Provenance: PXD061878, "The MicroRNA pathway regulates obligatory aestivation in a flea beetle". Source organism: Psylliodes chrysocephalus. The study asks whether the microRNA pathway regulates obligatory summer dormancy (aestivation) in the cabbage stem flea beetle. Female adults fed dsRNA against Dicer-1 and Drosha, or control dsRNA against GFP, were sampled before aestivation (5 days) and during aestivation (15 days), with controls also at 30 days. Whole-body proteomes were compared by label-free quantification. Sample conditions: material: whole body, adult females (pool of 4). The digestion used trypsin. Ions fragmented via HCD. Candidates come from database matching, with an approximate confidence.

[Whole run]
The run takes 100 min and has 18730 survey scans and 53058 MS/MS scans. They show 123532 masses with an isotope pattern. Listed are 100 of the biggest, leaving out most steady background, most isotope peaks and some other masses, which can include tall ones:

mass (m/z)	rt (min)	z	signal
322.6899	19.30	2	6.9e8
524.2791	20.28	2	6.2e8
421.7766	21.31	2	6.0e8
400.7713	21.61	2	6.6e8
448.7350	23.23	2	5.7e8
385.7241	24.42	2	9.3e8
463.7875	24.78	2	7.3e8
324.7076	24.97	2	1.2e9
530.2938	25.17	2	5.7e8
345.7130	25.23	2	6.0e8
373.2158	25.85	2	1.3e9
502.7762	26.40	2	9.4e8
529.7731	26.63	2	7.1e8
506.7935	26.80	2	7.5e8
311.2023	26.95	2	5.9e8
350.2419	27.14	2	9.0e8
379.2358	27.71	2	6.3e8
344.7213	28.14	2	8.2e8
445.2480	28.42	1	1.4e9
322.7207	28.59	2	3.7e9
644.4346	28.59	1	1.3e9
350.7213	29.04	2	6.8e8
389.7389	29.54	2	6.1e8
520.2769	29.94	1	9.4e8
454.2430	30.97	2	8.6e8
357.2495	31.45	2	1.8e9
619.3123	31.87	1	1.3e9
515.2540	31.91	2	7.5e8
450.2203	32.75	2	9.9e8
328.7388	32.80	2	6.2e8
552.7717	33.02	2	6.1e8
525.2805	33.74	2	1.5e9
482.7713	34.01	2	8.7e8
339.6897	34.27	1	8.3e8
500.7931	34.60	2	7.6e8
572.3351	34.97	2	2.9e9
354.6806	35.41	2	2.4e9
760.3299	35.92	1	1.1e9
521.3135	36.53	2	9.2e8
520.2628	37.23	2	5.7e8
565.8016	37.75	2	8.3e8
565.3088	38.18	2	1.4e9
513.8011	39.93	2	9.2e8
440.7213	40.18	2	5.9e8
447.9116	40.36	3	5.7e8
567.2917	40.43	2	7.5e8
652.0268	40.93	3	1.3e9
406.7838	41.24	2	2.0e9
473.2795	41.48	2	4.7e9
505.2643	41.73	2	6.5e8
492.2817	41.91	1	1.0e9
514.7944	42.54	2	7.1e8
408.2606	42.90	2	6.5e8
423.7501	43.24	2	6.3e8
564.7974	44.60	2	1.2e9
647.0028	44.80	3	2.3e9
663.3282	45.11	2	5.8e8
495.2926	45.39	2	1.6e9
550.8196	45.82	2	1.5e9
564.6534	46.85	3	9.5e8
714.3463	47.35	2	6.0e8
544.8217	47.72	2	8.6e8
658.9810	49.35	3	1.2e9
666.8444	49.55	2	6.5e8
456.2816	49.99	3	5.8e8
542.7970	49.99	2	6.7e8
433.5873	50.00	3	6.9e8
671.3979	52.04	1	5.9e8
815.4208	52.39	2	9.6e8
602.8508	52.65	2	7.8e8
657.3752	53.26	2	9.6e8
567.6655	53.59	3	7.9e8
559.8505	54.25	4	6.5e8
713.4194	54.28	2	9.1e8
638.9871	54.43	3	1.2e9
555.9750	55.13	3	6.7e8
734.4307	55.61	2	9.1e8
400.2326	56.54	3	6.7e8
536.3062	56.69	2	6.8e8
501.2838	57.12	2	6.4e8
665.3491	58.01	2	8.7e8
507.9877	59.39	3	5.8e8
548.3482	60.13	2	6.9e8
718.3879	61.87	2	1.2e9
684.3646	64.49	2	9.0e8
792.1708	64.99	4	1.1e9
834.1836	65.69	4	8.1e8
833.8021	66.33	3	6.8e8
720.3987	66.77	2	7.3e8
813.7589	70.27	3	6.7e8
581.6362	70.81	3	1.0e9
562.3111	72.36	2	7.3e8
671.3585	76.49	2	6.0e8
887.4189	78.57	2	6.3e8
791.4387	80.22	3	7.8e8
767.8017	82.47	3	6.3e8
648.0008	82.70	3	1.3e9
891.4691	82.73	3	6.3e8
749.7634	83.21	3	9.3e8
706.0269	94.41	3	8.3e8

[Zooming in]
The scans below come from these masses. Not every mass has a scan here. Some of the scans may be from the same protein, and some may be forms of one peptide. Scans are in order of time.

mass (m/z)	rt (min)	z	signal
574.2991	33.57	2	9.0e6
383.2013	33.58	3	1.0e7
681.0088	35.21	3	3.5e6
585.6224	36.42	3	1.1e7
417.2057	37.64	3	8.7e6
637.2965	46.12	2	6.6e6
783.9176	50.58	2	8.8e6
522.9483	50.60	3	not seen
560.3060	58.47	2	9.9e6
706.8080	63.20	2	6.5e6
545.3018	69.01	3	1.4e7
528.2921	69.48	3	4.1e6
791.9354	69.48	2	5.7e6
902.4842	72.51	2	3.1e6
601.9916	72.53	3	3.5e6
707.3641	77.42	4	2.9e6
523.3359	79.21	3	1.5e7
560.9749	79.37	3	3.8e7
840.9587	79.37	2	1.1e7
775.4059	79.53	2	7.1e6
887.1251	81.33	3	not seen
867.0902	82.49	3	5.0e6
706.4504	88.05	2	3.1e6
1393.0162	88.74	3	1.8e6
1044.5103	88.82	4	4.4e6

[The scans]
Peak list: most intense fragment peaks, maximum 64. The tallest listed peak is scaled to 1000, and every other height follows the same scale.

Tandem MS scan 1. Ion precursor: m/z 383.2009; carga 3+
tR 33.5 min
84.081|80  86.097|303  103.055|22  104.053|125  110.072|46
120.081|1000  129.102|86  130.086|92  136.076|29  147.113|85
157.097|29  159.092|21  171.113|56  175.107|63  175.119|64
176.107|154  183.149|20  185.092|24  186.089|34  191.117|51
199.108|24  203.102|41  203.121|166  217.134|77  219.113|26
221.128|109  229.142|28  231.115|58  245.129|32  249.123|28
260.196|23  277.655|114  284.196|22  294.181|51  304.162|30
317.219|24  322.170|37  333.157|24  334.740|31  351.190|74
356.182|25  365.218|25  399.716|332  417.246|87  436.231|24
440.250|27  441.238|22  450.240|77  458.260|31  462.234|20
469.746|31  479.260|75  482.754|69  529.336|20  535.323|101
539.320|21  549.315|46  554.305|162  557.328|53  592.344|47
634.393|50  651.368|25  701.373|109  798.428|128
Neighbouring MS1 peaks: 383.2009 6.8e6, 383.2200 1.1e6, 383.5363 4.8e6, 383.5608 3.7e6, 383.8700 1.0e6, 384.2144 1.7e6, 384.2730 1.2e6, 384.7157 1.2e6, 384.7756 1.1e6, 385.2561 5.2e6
What each peak is: y1 +R at 175.119, y2 +E at 304.162, y3 +L at 417.246, y4 +H at 554.305, y4^2 at 277.655, y5 +F at 701.373, y5^2 at 351.190, y6 +P at 798.428, y6^2 at 399.716, y7^2 +T at 450.240, b2 +FT at 249.123, y7-H2O^2 at 441.238, b2-H2O at 231.115, a2 at 221.128, internal-TP-CO at 171.113, internal-TT-CO at 175.107, internal-TT-H2O at 185.092, internal-TP at 199.108, internal-TT at 203.102, internal-PF-CO at 217.134, internal-PF at 245.129, imm(L/I) at 86.097, imm(H) at 110.072, imm(F) at 120.081
Best match: FTTPFHLER
ID confidence: almost certain
Runners-up: none in contention

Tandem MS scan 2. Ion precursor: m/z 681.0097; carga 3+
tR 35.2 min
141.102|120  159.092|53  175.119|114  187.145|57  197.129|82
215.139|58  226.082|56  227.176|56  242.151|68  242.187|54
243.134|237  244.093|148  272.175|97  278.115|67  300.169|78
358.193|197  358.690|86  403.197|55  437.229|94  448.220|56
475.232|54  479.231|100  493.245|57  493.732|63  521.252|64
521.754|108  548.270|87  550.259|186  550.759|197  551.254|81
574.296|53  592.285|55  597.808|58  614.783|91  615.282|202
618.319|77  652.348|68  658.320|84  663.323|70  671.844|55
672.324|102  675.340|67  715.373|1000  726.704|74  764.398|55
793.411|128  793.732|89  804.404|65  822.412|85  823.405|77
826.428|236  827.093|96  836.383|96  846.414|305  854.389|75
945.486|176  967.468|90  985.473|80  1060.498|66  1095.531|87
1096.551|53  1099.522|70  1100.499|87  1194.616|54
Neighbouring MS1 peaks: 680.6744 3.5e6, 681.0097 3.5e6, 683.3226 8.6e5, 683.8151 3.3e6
What each peak is: y1 +R at 175.119, y5 at 618.319, y6 +P at 715.373, y6^2 at 358.193, y7 +M at 846.414, y8 +V at 945.486, b8 at 854.389, b9 +L at 967.468, b10 +Q at 1095.531, b10^2 at 548.270, b11^2 +V at 597.808, b12^2 +M at 663.323, b8-H2O at 836.383, b9-H2O^2 at 475.232
Best match: EDKPEGPTLQVMPSEQVR isolated at M+1
ID confidence: highly likely
Runners-up: none in contention

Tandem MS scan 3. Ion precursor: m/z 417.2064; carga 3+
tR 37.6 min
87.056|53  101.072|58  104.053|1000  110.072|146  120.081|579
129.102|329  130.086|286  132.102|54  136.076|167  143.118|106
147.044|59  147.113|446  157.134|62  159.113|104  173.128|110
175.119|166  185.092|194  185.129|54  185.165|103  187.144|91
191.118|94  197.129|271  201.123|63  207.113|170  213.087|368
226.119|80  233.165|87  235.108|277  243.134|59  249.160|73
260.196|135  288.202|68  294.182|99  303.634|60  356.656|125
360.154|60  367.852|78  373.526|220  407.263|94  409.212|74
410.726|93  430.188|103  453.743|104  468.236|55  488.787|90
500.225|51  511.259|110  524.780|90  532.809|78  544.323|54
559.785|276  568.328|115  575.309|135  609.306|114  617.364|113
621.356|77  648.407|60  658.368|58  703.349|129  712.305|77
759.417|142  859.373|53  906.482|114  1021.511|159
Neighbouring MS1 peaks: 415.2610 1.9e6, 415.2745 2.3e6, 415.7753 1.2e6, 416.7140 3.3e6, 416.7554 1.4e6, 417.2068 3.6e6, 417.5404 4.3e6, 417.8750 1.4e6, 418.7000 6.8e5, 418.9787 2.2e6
What each peak is: y1 +K at 147.113, y2 +I at 260.196, y3 +F at 407.263, y4 +H at 544.323, y5 +N at 658.368, y6 +T at 759.417, y7 +F at 906.482, y7^2 at 453.743, y8 +D at 1021.511, y8^2 at 511.259, y9^2 +P at 559.785, y9^3 at 373.526, y1-H2O at 129.102, y1-NH3 at 130.086, internal-PD-CO at 185.092, internal-PD at 213.087, internal-PDF at 360.154, internal-FTNH at 500.225, internal-PDFTNH at 712.305, imm(N) at 87.056, imm(M) at 104.053, imm(H) at 110.072, imm(F) at 120.081
Best match: MPDFTNHFIK
ID confidence: almost certain
Runners-up: none in contention

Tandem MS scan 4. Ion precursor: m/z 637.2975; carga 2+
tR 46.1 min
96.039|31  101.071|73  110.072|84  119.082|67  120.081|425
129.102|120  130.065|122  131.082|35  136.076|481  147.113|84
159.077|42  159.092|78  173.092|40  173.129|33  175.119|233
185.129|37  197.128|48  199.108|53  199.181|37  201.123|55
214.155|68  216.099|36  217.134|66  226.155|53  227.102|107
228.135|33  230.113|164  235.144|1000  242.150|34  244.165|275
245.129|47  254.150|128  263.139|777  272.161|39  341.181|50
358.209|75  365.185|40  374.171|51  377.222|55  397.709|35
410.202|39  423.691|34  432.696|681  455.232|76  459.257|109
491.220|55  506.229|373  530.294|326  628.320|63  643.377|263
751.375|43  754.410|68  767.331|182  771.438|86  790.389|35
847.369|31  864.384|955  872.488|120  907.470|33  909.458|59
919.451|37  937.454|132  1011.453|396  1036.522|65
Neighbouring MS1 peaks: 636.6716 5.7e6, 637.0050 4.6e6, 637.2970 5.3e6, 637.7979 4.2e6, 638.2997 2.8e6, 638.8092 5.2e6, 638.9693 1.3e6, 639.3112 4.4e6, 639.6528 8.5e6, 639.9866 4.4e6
What each peak is: y1 +R at 175.119, y4 +NSD at 491.220, y6 +EF at 767.331, y7 +P at 864.384, y7^2 at 432.696, y8 +F at 1011.453, y8^2 at 506.229, b2 +YV at 263.139, y7-H2O^2 at 423.691, b2-H2O at 245.129, a2 at 235.144, internal-PE-CO at 199.108, internal-PE at 227.102, internal-FPE at 374.171, imm(F) at 120.081, imm(Y) at 136.076
Best match: YVFPEFNSDR
ID confidence: almost certain
Runners-up: none in contention

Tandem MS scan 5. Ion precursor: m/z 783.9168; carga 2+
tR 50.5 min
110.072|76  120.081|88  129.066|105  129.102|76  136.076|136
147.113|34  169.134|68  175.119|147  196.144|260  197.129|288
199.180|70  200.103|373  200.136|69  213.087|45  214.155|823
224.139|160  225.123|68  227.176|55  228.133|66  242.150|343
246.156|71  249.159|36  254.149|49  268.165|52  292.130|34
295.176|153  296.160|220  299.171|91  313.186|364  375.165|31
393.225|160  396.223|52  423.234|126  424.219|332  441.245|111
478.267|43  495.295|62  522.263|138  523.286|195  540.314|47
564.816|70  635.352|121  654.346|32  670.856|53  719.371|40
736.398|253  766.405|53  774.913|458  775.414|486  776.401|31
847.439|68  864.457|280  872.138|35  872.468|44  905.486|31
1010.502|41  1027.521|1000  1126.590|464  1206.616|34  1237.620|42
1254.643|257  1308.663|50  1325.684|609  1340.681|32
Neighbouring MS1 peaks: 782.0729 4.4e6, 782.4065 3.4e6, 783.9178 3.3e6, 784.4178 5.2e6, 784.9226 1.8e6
What each peak is: y1 +R at 175.119, y2 +A at 246.156, y3 +F at 393.225, y4 +E at 522.263, y5 +I at 635.352, y6 +T at 736.398, y7 +Q at 864.457, y8 +Y at 1027.521, y9 +V at 1126.590, y10 +Q at 1254.643, y11 +A at 1325.684, b2 +QI at 242.150, b3 +A at 313.186, b4 +Q at 441.245, b5 +V at 540.314, y6-NH3 at 719.371, y8-NH3 at 1010.502, y10-NH3 at 1237.620, y11-NH3 at 1308.663, y11-H2O^2 at 654.346, b2-H2O at 224.139, b2-NH3 at 225.123, b3-H2O at 295.176, b3-NH3 at 296.160, b4-H2O at 423.234, b4-NH3 at 424.219, b5-NH3 at 523.286, a2 at 214.155, prec-H2O^2 at 774.913, internal-AQ at 200.103, internal-QV at 228.133, internal-YQ at 292.130, internal-AQV at 299.171, imm(F) at 120.081, imm(Y) at 136.076, prec-H2O^2 M+1 at 775.414
Best match: QIAQVYQTIEFAR
ID confidence: almost certain
Runners-up: none in contention

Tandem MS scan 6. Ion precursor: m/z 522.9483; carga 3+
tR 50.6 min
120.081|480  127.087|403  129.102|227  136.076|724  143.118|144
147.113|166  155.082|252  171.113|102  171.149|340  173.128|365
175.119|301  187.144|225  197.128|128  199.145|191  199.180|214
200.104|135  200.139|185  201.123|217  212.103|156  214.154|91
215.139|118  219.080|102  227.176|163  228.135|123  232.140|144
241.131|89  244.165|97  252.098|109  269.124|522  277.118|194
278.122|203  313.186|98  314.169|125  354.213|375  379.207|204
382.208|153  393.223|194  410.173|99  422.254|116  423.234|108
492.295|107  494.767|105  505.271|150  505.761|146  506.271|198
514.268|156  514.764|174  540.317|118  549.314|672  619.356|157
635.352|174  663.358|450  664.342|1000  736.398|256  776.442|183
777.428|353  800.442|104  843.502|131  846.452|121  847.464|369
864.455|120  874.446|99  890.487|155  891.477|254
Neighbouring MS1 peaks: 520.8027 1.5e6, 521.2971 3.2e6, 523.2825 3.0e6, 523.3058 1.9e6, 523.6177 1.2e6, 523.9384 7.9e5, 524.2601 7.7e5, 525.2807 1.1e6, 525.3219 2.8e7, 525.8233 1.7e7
The same neutral mass as scan 5, at another charge and at about the same time. The peaks in common include scan 5's b3, b5, y1, y3, y5, y6 and y7.
What each peak is: y1 +R at 175.119, y3 +FA at 393.223, y5 +IE at 635.352, y6 +T at 736.398, y7 +Q at 864.455, y8^2 +Y at 514.268, y11^2 +AQV at 663.358, b3 +QIA at 313.186, b5 +QV at 540.317, y7-H2O at 846.452, b4-H2O at 423.234, a2 at 214.154, imm(F) at 120.081, imm(Y) at 136.076
Best match: QIAQVYQTIEFAR
ID confidence: almost certain
Runners-up: none in contention

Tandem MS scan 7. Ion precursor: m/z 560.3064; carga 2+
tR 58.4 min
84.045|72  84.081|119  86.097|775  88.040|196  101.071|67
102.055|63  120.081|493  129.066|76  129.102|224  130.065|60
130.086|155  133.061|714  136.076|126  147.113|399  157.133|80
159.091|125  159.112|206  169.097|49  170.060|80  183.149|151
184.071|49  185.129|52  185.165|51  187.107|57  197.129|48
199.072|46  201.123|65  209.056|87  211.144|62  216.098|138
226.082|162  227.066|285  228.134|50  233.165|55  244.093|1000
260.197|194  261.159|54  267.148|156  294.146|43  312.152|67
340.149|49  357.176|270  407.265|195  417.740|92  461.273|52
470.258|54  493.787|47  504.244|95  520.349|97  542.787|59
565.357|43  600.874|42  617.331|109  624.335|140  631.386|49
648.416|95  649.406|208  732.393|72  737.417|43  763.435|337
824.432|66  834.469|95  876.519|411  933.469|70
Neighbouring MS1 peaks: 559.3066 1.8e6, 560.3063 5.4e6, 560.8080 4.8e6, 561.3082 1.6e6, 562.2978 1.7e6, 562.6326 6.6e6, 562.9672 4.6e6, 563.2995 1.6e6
What each peak is: y1 +K at 147.113, y2 +I at 260.197, y3 +F at 407.265, y4 +L at 520.349, y6 +DQ at 763.435, y7 +L at 876.519, b2 +DQ at 244.093, b3 +L at 357.176, y1-H2O at 129.102, y1-NH3 at 130.086, y5-NH3 at 631.386, y8-H2O^2 at 493.787, b2-H2O at 226.082, b2-NH3 at 227.066, b3-NH3 at 340.149, a1 at 88.040, a2 at 216.098, internal-LF-CO at 233.165, internal-LF at 261.159, internal-LDQL at 470.258, internal-DQLF at 504.244, imm(Q-NH3) at 84.045, imm(K-NH3) at 84.081, imm(L/I) at 86.097, imm(Q) at 101.071, imm(F) at 120.081
Best match: DQLDQLFIK
ID confidence: almost certain
Runners-up: none in contention

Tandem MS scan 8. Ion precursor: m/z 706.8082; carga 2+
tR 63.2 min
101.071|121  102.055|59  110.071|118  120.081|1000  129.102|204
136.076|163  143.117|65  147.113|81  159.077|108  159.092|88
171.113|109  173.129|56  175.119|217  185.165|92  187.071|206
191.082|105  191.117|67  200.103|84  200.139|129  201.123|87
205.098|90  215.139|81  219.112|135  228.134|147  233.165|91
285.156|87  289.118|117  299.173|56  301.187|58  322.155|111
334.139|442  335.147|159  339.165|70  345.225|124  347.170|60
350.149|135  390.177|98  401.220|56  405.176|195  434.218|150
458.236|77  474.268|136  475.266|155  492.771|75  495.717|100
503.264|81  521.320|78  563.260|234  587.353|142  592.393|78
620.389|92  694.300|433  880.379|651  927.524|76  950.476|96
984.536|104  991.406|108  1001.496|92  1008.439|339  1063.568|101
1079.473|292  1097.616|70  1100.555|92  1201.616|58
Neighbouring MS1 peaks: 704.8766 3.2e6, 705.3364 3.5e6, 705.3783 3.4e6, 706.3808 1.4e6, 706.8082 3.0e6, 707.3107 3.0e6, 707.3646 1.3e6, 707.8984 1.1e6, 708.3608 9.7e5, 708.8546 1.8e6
What each peak is: y1 +R at 175.119, y2 +C[+57.0215] at 335.147, y3 +V at 434.218, y4 +E at 563.260, y5 +M at 694.300, y6 +W at 880.379, y7 +Q at 1008.439, y8 +A at 1079.473, b2 +DA at 187.071, b3 +F at 334.139, b4 +A at 405.176, y7-NH3 at 991.406, y7-H2O^2 at 495.717, a2 at 159.077, internal-AF-CO at 191.117, internal-AQ at 200.103, internal-AF at 219.112, internal-FAQ at 347.170, imm(Q) at 101.071, imm(E) at 102.055, imm(F) at 120.081, imm(W) at 159.092
Best match: DAFAQWMEVC[+57.0215]R
ID confidence: almost certain
Runners-up: none in contention

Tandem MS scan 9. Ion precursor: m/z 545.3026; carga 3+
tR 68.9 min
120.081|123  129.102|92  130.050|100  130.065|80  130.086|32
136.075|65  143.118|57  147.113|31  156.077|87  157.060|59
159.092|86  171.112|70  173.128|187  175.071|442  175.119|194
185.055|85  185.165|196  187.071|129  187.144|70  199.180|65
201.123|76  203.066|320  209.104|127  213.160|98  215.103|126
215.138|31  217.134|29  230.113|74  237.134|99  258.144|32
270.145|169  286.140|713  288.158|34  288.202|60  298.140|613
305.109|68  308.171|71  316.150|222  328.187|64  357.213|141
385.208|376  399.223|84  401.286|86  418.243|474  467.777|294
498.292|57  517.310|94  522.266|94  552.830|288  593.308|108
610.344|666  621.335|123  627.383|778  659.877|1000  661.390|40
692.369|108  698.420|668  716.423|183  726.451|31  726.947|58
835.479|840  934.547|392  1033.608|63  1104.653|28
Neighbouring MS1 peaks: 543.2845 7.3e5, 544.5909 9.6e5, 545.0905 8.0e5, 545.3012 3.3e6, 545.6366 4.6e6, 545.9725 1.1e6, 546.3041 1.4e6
What each peak is: y1 +R at 175.119, y2 +I at 288.202, y3 +L at 401.286, y5 +PE at 627.383, y6 +A at 698.420, y7 +H at 835.479, y7^2 at 418.243, y8 +V at 934.547, y8^2 at 467.777, y9 +V at 1033.608, y9^2 at 517.310, y10 +A at 1104.653, y10^2 at 552.830, y11^2 +D at 610.344, y12^2 +V at 659.877, y13^2 +I at 716.423, b2 +DS at 203.066, b3 +I at 316.150, b2-H2O at 185.055, b3-H2O at 298.140, a2 at 175.071, a3 at 288.158, internal-AV-CO at 143.118, internal-AV at 171.112, internal-SI-CO at 173.128, internal-IV-CO at 185.165, internal-DA at 187.071, internal-SI at 201.123, internal-HA at 209.104, internal-IV at 213.160, internal-VD at 215.103, internal-VH at 237.134, internal-VDA at 286.140, internal-VHA at 308.171, internal-IVD at 328.187, internal-VDAV at 385.208, internal-IVDA at 399.223
Best match: DSIVDAVVHAPELIR
ID confidence: almost certain
Runners-up: none in contention

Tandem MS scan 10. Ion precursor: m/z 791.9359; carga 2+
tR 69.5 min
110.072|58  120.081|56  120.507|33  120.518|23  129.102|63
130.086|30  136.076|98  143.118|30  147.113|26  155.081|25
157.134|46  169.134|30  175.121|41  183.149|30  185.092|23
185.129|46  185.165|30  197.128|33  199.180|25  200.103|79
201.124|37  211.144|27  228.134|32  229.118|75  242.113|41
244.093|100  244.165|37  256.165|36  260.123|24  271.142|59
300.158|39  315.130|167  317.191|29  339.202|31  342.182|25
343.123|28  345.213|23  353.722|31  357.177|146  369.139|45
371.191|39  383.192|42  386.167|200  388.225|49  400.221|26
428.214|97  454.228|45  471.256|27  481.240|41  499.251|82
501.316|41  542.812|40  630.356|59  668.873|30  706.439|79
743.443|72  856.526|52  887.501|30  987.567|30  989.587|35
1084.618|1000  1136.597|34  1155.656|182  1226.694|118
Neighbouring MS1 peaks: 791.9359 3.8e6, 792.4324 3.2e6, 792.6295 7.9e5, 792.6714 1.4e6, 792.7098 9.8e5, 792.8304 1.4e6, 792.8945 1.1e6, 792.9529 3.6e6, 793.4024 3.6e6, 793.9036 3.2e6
What each peak is: y1 +R at 175.121, y3 +AA at 317.191, y5 +LA at 501.316, y6 +E at 630.356, y7 +I at 743.443, y8 +L at 856.526, y9 +M at 987.567, y10 +P at 1084.618, y10^2 at 542.812, y11 +A at 1155.656, y12 +A at 1226.694, b2 +ID at 229.118, b3 +Q at 357.177, b4 +A at 428.214, b5 +A at 499.251, y13-H2O^2 at 668.873, b5-H2O at 481.240, a2 at 201.124, a4 at 400.221, a5 at 471.256, internal-LA-CO at 157.134, internal-LA at 185.129, internal-QA at 200.103, internal-DQ at 244.093, internal-LAA at 256.165, internal-QAA at 271.142, internal-DQA at 315.130, internal-PML at 342.182, internal-DQAA at 386.167
Best match: IDQAAPMLIELAAAR
ID confidence: almost certain
Runners-up: none in contention

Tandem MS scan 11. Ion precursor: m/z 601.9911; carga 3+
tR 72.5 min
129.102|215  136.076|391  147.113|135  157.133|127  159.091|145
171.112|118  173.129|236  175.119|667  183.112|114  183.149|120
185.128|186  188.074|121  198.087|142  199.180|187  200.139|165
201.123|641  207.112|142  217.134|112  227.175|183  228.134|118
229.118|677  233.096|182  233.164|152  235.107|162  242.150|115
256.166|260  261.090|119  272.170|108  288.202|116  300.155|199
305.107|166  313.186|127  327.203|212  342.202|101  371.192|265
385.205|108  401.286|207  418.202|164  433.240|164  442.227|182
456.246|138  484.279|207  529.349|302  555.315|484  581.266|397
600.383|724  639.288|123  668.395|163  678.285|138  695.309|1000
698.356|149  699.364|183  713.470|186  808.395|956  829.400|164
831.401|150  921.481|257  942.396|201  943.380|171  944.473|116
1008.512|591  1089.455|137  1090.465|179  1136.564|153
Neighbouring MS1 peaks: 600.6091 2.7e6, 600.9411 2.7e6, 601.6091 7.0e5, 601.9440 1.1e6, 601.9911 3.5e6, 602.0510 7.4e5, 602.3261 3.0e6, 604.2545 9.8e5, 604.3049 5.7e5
What each peak is: y1 +R at 175.119, y3 +QD at 418.202, y4 +Y at 581.266, y5 +N at 695.309, y6 +L at 808.395, y7 +L at 921.481, y8 +S at 1008.512, y9 +Q at 1136.564, b2 +VE at 229.118, b3 +A at 300.155, b4 +A at 371.192, b5 +I at 484.279, b6 +A at 555.315, b7 +L at 668.395, y5-NH3 at 678.285, a2 at 201.123, internal-AI-CO at 157.133, internal-AI at 185.128, internal-LL-CO at 199.180, internal-LN-CO at 200.139, internal-LL at 227.175, internal-LN at 228.134, internal-LQ at 242.150, internal-AAI at 256.166, internal-ALQ at 313.186, internal-AAIA at 327.203, internal-EAAI at 385.205, imm(Y) at 136.076
Best match: VEAAIALQSLLNYQDR
ID confidence: almost certain
Runners-up: none in contention

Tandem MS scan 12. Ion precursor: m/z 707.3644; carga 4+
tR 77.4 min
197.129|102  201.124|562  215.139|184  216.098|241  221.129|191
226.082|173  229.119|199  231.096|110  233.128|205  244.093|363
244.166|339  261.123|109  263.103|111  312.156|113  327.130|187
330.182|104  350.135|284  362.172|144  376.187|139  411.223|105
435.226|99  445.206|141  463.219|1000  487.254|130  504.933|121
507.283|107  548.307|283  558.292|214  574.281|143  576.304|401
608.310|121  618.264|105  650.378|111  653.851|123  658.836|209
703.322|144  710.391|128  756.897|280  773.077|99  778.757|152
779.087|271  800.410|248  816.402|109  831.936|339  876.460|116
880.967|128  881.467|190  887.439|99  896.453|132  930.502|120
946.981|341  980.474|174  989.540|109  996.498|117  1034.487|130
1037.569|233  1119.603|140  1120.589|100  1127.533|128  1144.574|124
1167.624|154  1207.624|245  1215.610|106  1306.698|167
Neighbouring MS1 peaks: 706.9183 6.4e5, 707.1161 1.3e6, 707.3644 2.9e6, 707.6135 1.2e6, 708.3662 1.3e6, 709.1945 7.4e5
What each peak is: y5 at 618.264, y10 at 1144.574, y11 +A at 1215.610, y11^2 at 608.310, y12^2 +T at 658.836, y14^2 +PV at 756.897, y14^3 at 504.933, y15^2 +S at 800.410, b8 at 980.474, b9 +F at 1127.533, b22-H2O^2 at 1207.624
Best match: VKFDVFEDFVSPVTAAQTLLHSSC[+57.0215]K isolated at M+1
ID confidence: highly likely
Runners-up: none in contention

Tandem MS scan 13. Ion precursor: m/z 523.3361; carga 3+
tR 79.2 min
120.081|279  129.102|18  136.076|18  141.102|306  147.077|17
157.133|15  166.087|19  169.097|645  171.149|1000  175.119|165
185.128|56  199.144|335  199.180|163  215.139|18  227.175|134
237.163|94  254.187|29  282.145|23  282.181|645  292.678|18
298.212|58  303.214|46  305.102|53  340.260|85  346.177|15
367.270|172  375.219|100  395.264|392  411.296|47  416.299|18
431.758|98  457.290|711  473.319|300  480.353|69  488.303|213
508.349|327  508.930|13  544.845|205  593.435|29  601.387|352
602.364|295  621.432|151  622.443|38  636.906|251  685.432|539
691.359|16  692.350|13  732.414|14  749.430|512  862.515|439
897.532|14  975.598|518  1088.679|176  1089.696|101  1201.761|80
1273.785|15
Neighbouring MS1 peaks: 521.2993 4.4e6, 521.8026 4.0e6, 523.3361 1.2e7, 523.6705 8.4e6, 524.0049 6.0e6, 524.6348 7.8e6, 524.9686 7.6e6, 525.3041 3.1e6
What each peak is: y1 +R at 175.119, y2 +K at 303.214, y3 +L at 416.299, y4 +G at 473.319, y4^2 at 237.163, y5 +E at 602.364, y6 +F at 749.430, y6^2 at 375.219, y7 +L at 862.515, y7^2 at 431.758, y8 +L at 975.598, y8^2 at 488.303, y9 +I at 1088.679, y9^2 at 544.845, y10 +L at 1201.761, y10^2 at 601.387, y11^2 +A at 636.906, y12^2 +P at 685.432, y12^3 at 457.290, b2 +VV at 199.144, y5-H2O^2 at 292.678, a2 at 171.149, internal-PA-CO at 141.102, internal-AL-CO at 157.133, internal-PA at 169.097, internal-AL at 185.128, internal-LI-CO at 199.180, internal-LI at 227.175, internal-PAL at 282.181, internal-ALI at 298.212, internal-LIL at 340.260, internal-PALI at 395.264, internal-ALIL at 411.296, internal-PALIL at 508.349, internal-PALILL at 621.432, imm(F) at 120.081
Best match: VVPALILLFEGLKR
ID confidence: almost certain
Runners-up: none in contention

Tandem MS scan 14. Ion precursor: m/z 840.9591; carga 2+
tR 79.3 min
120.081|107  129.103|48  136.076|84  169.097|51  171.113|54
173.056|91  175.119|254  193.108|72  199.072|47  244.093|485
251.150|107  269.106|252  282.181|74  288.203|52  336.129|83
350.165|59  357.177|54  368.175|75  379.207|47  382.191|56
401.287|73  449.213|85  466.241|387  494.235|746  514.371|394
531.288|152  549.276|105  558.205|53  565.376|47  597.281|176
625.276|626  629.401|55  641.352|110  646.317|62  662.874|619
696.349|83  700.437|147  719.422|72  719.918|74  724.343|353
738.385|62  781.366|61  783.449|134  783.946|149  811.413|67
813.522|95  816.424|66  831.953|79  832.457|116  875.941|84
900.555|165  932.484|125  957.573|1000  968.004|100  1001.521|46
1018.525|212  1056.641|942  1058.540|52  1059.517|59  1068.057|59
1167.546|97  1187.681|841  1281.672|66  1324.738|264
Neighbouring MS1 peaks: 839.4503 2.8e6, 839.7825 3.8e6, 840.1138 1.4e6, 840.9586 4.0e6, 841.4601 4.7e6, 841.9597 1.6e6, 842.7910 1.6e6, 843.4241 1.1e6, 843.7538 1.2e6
What each peak is: y1 +R at 175.119, y2 +L at 288.203, y3 +L at 401.287, y4 +I at 514.371, y5 +D at 629.401, y6 +A at 700.437, y7 +L at 813.522, y8 +S at 900.555, y9 +G at 957.573, y10 +V at 1056.641, y11 +M at 1187.681, y12 +H at 1324.738, y12^2 at 662.874, y13^2 +L at 719.422, y15^2 +GA at 783.449, b2 +DG at 173.056, b3 +A at 244.093, b4 +L at 357.177, b5 +H at 494.235, b6 +M at 625.276, b7 +V at 724.343, b8 +G at 781.366, b12 at 1167.546, a5 at 466.241, a6 at 597.281, a7 at 696.349, prec-H2O^2 at 831.953, internal-LH at 251.150, internal-HM at 269.106, internal-HMV at 368.175, internal-GALH at 379.207, internal-LHM at 382.191, y13^2 M+1 at 719.918, y15^2 M+1 at 783.946, prec-H2O^2 M+1 at 832.457
Best match: DGALHMVGSLADILLR
ID confidence: almost certain
Runners-up: none in contention

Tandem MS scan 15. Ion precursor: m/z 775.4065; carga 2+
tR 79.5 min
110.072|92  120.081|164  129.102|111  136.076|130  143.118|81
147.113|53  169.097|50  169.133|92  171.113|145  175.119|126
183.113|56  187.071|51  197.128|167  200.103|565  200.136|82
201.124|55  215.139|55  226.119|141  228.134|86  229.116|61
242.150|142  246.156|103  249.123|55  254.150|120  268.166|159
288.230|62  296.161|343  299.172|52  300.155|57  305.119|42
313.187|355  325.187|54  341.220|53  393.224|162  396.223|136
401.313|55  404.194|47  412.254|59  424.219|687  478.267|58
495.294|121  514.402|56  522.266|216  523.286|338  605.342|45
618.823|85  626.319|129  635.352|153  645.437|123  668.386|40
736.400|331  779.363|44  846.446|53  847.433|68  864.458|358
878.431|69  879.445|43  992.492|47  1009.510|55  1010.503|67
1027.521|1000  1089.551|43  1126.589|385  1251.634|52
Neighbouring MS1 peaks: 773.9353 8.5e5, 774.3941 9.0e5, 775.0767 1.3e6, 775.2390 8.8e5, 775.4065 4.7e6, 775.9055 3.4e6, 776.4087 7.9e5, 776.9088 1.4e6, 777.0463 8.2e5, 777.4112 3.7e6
Against scan 5, this peptide measures about 17.02 Da lighter. Recurring here: scan 5's y2, y3, y4, y5, y6, y7, y8 and y9. Moved by the same mass: that scan's b3 to 296.161, b4 to 424.219, b5 to 523.286.
What each peak is: y1 +R at 175.119, y2 +A at 246.156, y3 +F at 393.224, y4 +E at 522.266, y5 +I at 635.352, y6 +T at 736.400, y7 +Q at 864.458, y8 +Y at 1027.521, y9 +V at 1126.589, b3 +[-17.0265]-QIA at 296.161, b4 +Q at 424.219, b5 +V at 523.286, y7-H2O at 846.446, y7-NH3 at 847.433, y8-H2O at 1009.510, y8-NH3 at 1010.503, y10-H2O^2 at 618.823, a2 at 197.128, a3 at 268.166, a4 at 396.223, a5 at 495.294, internal-AQ at 200.103, internal-TI at 215.139, internal-QV at 228.134, internal-AQV at 299.172, internal-IAQ at 313.187, internal-IAQV at 412.254, imm(F) at 120.081, imm(Y) at 136.076
Best match: [-17.0265]-QIAQVYQTIEFAR
ID confidence: almost certain
Runners-up: none in contention

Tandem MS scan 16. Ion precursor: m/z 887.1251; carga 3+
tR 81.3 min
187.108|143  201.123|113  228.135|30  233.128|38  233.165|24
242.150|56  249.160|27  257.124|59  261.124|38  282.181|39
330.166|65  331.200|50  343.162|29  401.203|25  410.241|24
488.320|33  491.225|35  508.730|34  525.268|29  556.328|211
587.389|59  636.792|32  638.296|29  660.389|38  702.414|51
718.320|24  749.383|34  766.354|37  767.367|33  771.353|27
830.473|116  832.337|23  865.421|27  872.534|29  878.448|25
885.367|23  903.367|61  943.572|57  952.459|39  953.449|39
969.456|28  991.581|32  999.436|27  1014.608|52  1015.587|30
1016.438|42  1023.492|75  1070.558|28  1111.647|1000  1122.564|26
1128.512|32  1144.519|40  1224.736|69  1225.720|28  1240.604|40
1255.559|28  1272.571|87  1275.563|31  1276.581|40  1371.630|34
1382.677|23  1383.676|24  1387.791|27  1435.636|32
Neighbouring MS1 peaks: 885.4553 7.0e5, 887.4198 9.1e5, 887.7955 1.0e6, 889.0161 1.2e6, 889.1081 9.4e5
What each peak is: y4 at 488.320, y5 +V at 587.389, y6 +D at 702.414, y7 +Q at 830.473, y9 +AL at 1014.608, y10 +P at 1111.647, y10^2 at 556.328, y11 +I at 1224.736, y12 +Y at 1387.791, b2 +SL at 201.123, b3 +E at 330.166, b4 +A at 401.203, b8 at 832.337, b9 +A at 903.367, b11 +LQ at 1144.519, b12 +Q at 1272.571, b13 +Y at 1435.636, b9-H2O at 885.367, b10-NH3 at 999.436, b12-NH3 at 1255.559, internal-LQ at 242.150, internal-QQ at 257.124, internal-IPA at 282.181, internal-QDV at 343.162, internal-PALQ at 410.241, internal-PALQD at 525.268
Best match: SLEADDNSALQQYIPALQDVTLVR
ID confidence: almost certain
Runners-up: none in contention

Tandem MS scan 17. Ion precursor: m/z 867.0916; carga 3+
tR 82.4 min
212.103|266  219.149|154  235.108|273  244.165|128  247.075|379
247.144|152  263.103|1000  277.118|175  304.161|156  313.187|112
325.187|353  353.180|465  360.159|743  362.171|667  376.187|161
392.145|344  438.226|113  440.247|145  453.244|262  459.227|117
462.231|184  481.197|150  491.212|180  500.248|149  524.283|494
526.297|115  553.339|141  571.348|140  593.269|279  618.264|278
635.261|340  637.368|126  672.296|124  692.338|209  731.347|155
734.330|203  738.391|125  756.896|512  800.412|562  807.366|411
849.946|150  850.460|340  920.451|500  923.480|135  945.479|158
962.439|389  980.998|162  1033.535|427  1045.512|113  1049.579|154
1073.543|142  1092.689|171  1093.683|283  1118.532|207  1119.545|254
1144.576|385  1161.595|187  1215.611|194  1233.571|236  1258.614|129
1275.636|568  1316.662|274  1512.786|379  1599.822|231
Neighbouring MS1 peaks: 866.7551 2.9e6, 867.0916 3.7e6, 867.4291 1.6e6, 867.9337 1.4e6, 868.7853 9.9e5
What each peak is: y5 at 618.264, y6 +L at 731.347, y8 +TL at 945.479, y9 +Q at 1073.543, y10 +A at 1144.576, y11 +A at 1215.611, y12 +T at 1316.662, y14 +PV at 1512.786, y14^2 at 756.896, y15 +S at 1599.822, y15^2 at 800.412, y16^2 +V at 849.946, y17^2 +F at 923.480, y18^2 +D at 980.998, y19^2 +E at 1045.512, b2 +FD at 263.103, b3 +V at 362.171, a2 at 235.108, internal-VFE at 376.187, internal-FED at 392.145, internal-PVTAA at 440.247, internal-DVFE at 491.212
Best match: FDVFEDFVSPVTAAQTLLHSSC[+57.0215]K isolated at M+1
ID confidence: almost certain
Runners-up: none in contention

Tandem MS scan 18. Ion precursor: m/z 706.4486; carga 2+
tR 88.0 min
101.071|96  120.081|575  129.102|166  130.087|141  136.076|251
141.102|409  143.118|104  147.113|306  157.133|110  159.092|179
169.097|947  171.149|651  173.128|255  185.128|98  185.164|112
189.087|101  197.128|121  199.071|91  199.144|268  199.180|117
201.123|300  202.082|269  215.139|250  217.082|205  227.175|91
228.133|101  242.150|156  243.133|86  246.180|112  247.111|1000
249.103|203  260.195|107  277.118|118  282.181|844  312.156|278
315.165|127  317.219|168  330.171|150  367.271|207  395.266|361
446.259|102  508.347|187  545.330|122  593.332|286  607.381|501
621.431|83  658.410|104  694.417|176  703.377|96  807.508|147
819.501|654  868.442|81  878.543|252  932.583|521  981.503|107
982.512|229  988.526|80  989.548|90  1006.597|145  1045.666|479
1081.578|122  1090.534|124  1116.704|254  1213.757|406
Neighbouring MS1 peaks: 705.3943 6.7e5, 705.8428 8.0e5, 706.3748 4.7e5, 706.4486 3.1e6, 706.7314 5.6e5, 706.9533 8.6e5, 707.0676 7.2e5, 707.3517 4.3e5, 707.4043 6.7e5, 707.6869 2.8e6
Against scan 13, the neutral mass is about 156.10 Da lighter. Recurring here: scan 13's b2. Moved by the same mass: scan 13's y2 to 147.113 (y1 here), y3 to 260.195 (y2 here), y4 to 317.219 (y3 here), y5 to 446.259 (y4 here), y6 to 593.332 (y5 here).
What each peak is: y1 +K at 147.113, y2 +L at 260.195, y3 +G at 317.219, y4 +E at 446.259, y5 +F at 593.332, y7 +LL at 819.501, y8 +I at 932.583, y9 +L at 1045.666, y10 +A at 1116.704, y11 +P at 1213.757, y11^2 at 607.381, b2 +VV at 199.144, y1-H2O at 129.102, y1-NH3 at 130.087, a2 at 171.149, internal-PAL at 282.181, internal-PALI at 395.266, internal-PALIL at 508.347, internal-PALILL at 621.431, imm(F) at 120.081
Best match: VVPALILLFEGLK
ID confidence: almost certain
Runners-up: none in contention

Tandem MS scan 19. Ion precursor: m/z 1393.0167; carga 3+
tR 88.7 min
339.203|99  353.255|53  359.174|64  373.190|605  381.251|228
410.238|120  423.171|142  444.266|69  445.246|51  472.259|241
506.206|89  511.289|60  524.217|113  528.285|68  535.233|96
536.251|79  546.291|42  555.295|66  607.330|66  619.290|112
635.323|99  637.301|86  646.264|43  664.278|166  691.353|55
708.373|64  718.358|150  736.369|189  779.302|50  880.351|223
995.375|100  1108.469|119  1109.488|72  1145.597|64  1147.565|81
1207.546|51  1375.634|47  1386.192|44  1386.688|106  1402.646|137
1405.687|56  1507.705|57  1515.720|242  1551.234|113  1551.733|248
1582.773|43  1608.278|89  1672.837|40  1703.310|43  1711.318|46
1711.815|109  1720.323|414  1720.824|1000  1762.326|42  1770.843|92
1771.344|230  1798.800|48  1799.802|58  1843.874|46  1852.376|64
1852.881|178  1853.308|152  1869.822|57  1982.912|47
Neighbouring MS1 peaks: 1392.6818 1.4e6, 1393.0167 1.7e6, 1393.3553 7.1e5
What each peak is: y5 at 535.233, y6 +E at 664.278, y7 +D at 779.302, y8 +T at 880.351, y9 +D at 995.375, y10 +L at 1108.469, y11 +V at 1207.546, y16 at 1798.800, y17 +A at 1869.822, y18 +L at 1982.912, y27^2 at 1515.720, y28^2 +A at 1551.234, y31^2 +PQL at 1720.323, y32^2 +T at 1770.843, y33^2 +Y at 1852.376, b3 +LVC[+57.0215] at 373.190, b4 +V at 472.259, b5 +Y at 635.323, b6 +T at 736.369, b10 at 1145.597, y6-H2O at 646.264, y31-H2O^2 at 1711.318, y31-NH3^2 at 1711.815, y32-NH3^2 at 1762.326, y33-NH3^2 at 1843.874, b6-H2O at 718.358, a4 at 444.266, a5 at 607.330, a6 at 708.373, prec-NH3^3 at 1386.688, internal-PQL at 339.203, internal-VC[+57.0215]V at 359.174, internal-PIAV at 381.251, internal-PQLA at 410.238, internal-C[+57.0215]VY at 423.171, internal-C[+57.0215]VYT at 524.217, y28^2 M+1 at 1551.733, y31^2 M+1 at 1720.824, y32^2 M+1 at 1771.344, y16 M+1 at 1799.802, y33^2 M+1 at 1852.881
Best match: LVC[+57.0215]VYTPQLAPIAVEIC[+57.0215]QHLATTFNQVLDTDEGSDEK isolated at M+2
ID confidence: more likely than not
Runners-up: LVC[+57.0215]VYTPQLAPIAVEIC[+57.0215]Q[+0.9840]HLATTFNQVLDTDEGSDEK isolated at M+1 (less likely)
The extra dalton could be deamidation or an isotope peak.

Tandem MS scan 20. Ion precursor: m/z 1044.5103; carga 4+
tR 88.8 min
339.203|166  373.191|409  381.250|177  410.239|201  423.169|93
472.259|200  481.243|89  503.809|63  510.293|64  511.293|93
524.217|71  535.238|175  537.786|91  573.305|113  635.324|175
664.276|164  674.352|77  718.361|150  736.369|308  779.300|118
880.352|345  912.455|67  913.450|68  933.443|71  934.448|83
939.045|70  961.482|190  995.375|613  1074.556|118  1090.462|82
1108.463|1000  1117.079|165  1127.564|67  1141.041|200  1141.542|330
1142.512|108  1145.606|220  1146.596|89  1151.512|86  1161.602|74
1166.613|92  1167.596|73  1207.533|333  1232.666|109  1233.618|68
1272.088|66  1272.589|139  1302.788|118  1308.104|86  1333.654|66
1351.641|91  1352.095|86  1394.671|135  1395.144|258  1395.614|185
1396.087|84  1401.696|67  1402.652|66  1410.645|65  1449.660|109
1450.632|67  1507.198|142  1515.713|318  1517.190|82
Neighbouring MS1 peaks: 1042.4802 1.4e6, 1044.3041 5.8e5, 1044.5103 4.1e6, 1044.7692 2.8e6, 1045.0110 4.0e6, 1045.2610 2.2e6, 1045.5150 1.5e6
What each peak is: y5 at 535.238, y6 +E at 664.276, y7 +D at 779.300, y8 +T at 880.352, y9 +D at 995.375, y10 +L at 1108.463, y11 +V at 1207.533, y13 +NQ at 1449.660, y25^2 at 1410.645, y27^2 +PI at 1515.713, b3 +LVC[+57.0215] at 373.191, b4 +V at 472.259, b5 +Y at 635.324, b6 +T at 736.369, b8 +PQ at 961.482, b9 +L at 1074.556, b10 +A at 1145.606, y10-H2O at 1090.462, y27-NH3^2 at 1507.198, b6-H2O at 718.361, internal-PQL at 339.203, internal-PIAV at 381.250, internal-PQLA at 410.239, internal-C[+57.0215]VY at 423.169, internal-PIAVE at 510.293, internal-C[+57.0215]VYT at 524.217
Best match: LVC[+57.0215]VYTPQLAPIAVEIC[+57.0215]QHLATTFNQVLDTDEGSDEK
ID confidence: highly likely
Runners-up: none in contention

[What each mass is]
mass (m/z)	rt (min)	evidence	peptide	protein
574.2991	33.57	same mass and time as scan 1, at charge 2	FTTPFHLER	Eukaryotic translation initiation factor 3 subunit A (A0A9P0CN51)
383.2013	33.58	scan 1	FTTPFHLER	Eukaryotic translation initiation factor 3 subunit A (A0A9P0CN51)
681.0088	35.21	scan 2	EDKPEGPTLQVMPSEQVR isolated at M+1	Eukaryotic translation initiation factor 3 subunit A (A0A9P0CN51)
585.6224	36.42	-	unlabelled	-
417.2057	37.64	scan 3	MPDFTNHFIK	Importin N-terminal domain-containing protein (A0A9P0G7Q8)
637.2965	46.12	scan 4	YVFPEFNSDR	Importin N-terminal domain-containing protein (A0A9P0G7Q8)
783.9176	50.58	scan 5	QIAQVYQTIEFAR	Eukaryotic translation initiation factor 3 subunit A (A0A9P0CN51)
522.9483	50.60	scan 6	QIAQVYQTIEFAR	Eukaryotic translation initiation factor 3 subunit A (A0A9P0CN51)
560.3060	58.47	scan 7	DQLDQLFIK	Importin N-terminal domain-containing protein (A0A9P0G7Q8)
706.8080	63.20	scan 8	DAFAQWMEVC[+57.0215]R	Importin N-terminal domain-containing protein (A0A9P0G7Q8)
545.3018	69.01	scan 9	DSIVDAVVHAPELIR	Importin N-terminal domain-containing protein (A0A9P0G7Q8)
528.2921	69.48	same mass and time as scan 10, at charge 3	IDQAAPMLIELAAAR	Importin N-terminal domain-containing protein (A0A9P0G7Q8)
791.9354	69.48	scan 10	IDQAAPMLIELAAAR	Importin N-terminal domain-containing protein (A0A9P0G7Q8)
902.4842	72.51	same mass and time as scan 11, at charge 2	VEAAIALQSLLNYQDR	Importin N-terminal domain-containing protein (A0A9P0G7Q8)
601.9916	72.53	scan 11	VEAAIALQSLLNYQDR	Importin N-terminal domain-containing protein (A0A9P0G7Q8)
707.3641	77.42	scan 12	VKFDVFEDFVSPVTAAQTLLHSSC[+57.0215]K isolated at M+1	Importin N-terminal domain-containing protein (A0A9P0G7Q8)
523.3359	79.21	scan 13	VVPALILLFEGLKR	Importin N-terminal domain-containing protein (A0A9P0G7Q8)
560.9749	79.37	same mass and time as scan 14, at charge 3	DGALHMVGSLADILLR	Importin N-terminal domain-containing protein (A0A9P0G7Q8)
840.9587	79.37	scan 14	DGALHMVGSLADILLR	Importin N-terminal domain-containing protein (A0A9P0G7Q8)
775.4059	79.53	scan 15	[-17.0265]-QIAQVYQTIEFAR	Eukaryotic translation initiation factor 3 subunit A (A0A9P0CN51)
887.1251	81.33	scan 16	SLEADDNSALQQYIPALQDVTLVR	Eukaryotic translation initiation factor 3 subunit A (A0A9P0CN51)
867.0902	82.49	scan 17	FDVFEDFVSPVTAAQTLLHSSC[+57.0215]K isolated at M+1	Importin N-terminal domain-containing protein (A0A9P0G7Q8)
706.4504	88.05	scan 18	VVPALILLFEGLK	Importin N-terminal domain-containing protein (A0A9P0G7Q8)
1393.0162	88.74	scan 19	LVC[+57.0215]VYTPQLAPIAVEIC[+57.0215]QHLATTFNQVLDTDEGSDEK isolated at M+2 (uncertain)	Importin N-terminal domain-containing protein (A0A9P0G7Q8)
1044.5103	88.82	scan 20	LVC[+57.0215]VYTPQLAPIAVEIC[+57.0215]QHLATTFNQVLDTDEGSDEK	Importin N-terminal domain-containing protein (A0A9P0G7Q8)

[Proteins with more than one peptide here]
- Scans 1, 2, 5, 6, 15 and 16: 4 peptides of Eukaryotic translation initiation factor 3 subunit A (PSYICH_LOCUS3804, A0A9P0CN51). These scans cover residues 416-439, 443-455, 462-470 and 504-521 of its 1152 residues.
- Scans 3, 4, 7, 8, 9, 10, 11, 12, 13, 14, 17, 18, 19 and 20: 13 peptides of Importin N-terminal domain-containing protein (PSYICH_LOCUS637, A0A9P0G7Q8). These scans cover residues 93-107, 223-233, 378-402, 430-445, 451-469, 515-530, 565-601, 750-764, 800-809 and 851-864 of its 1043 residues.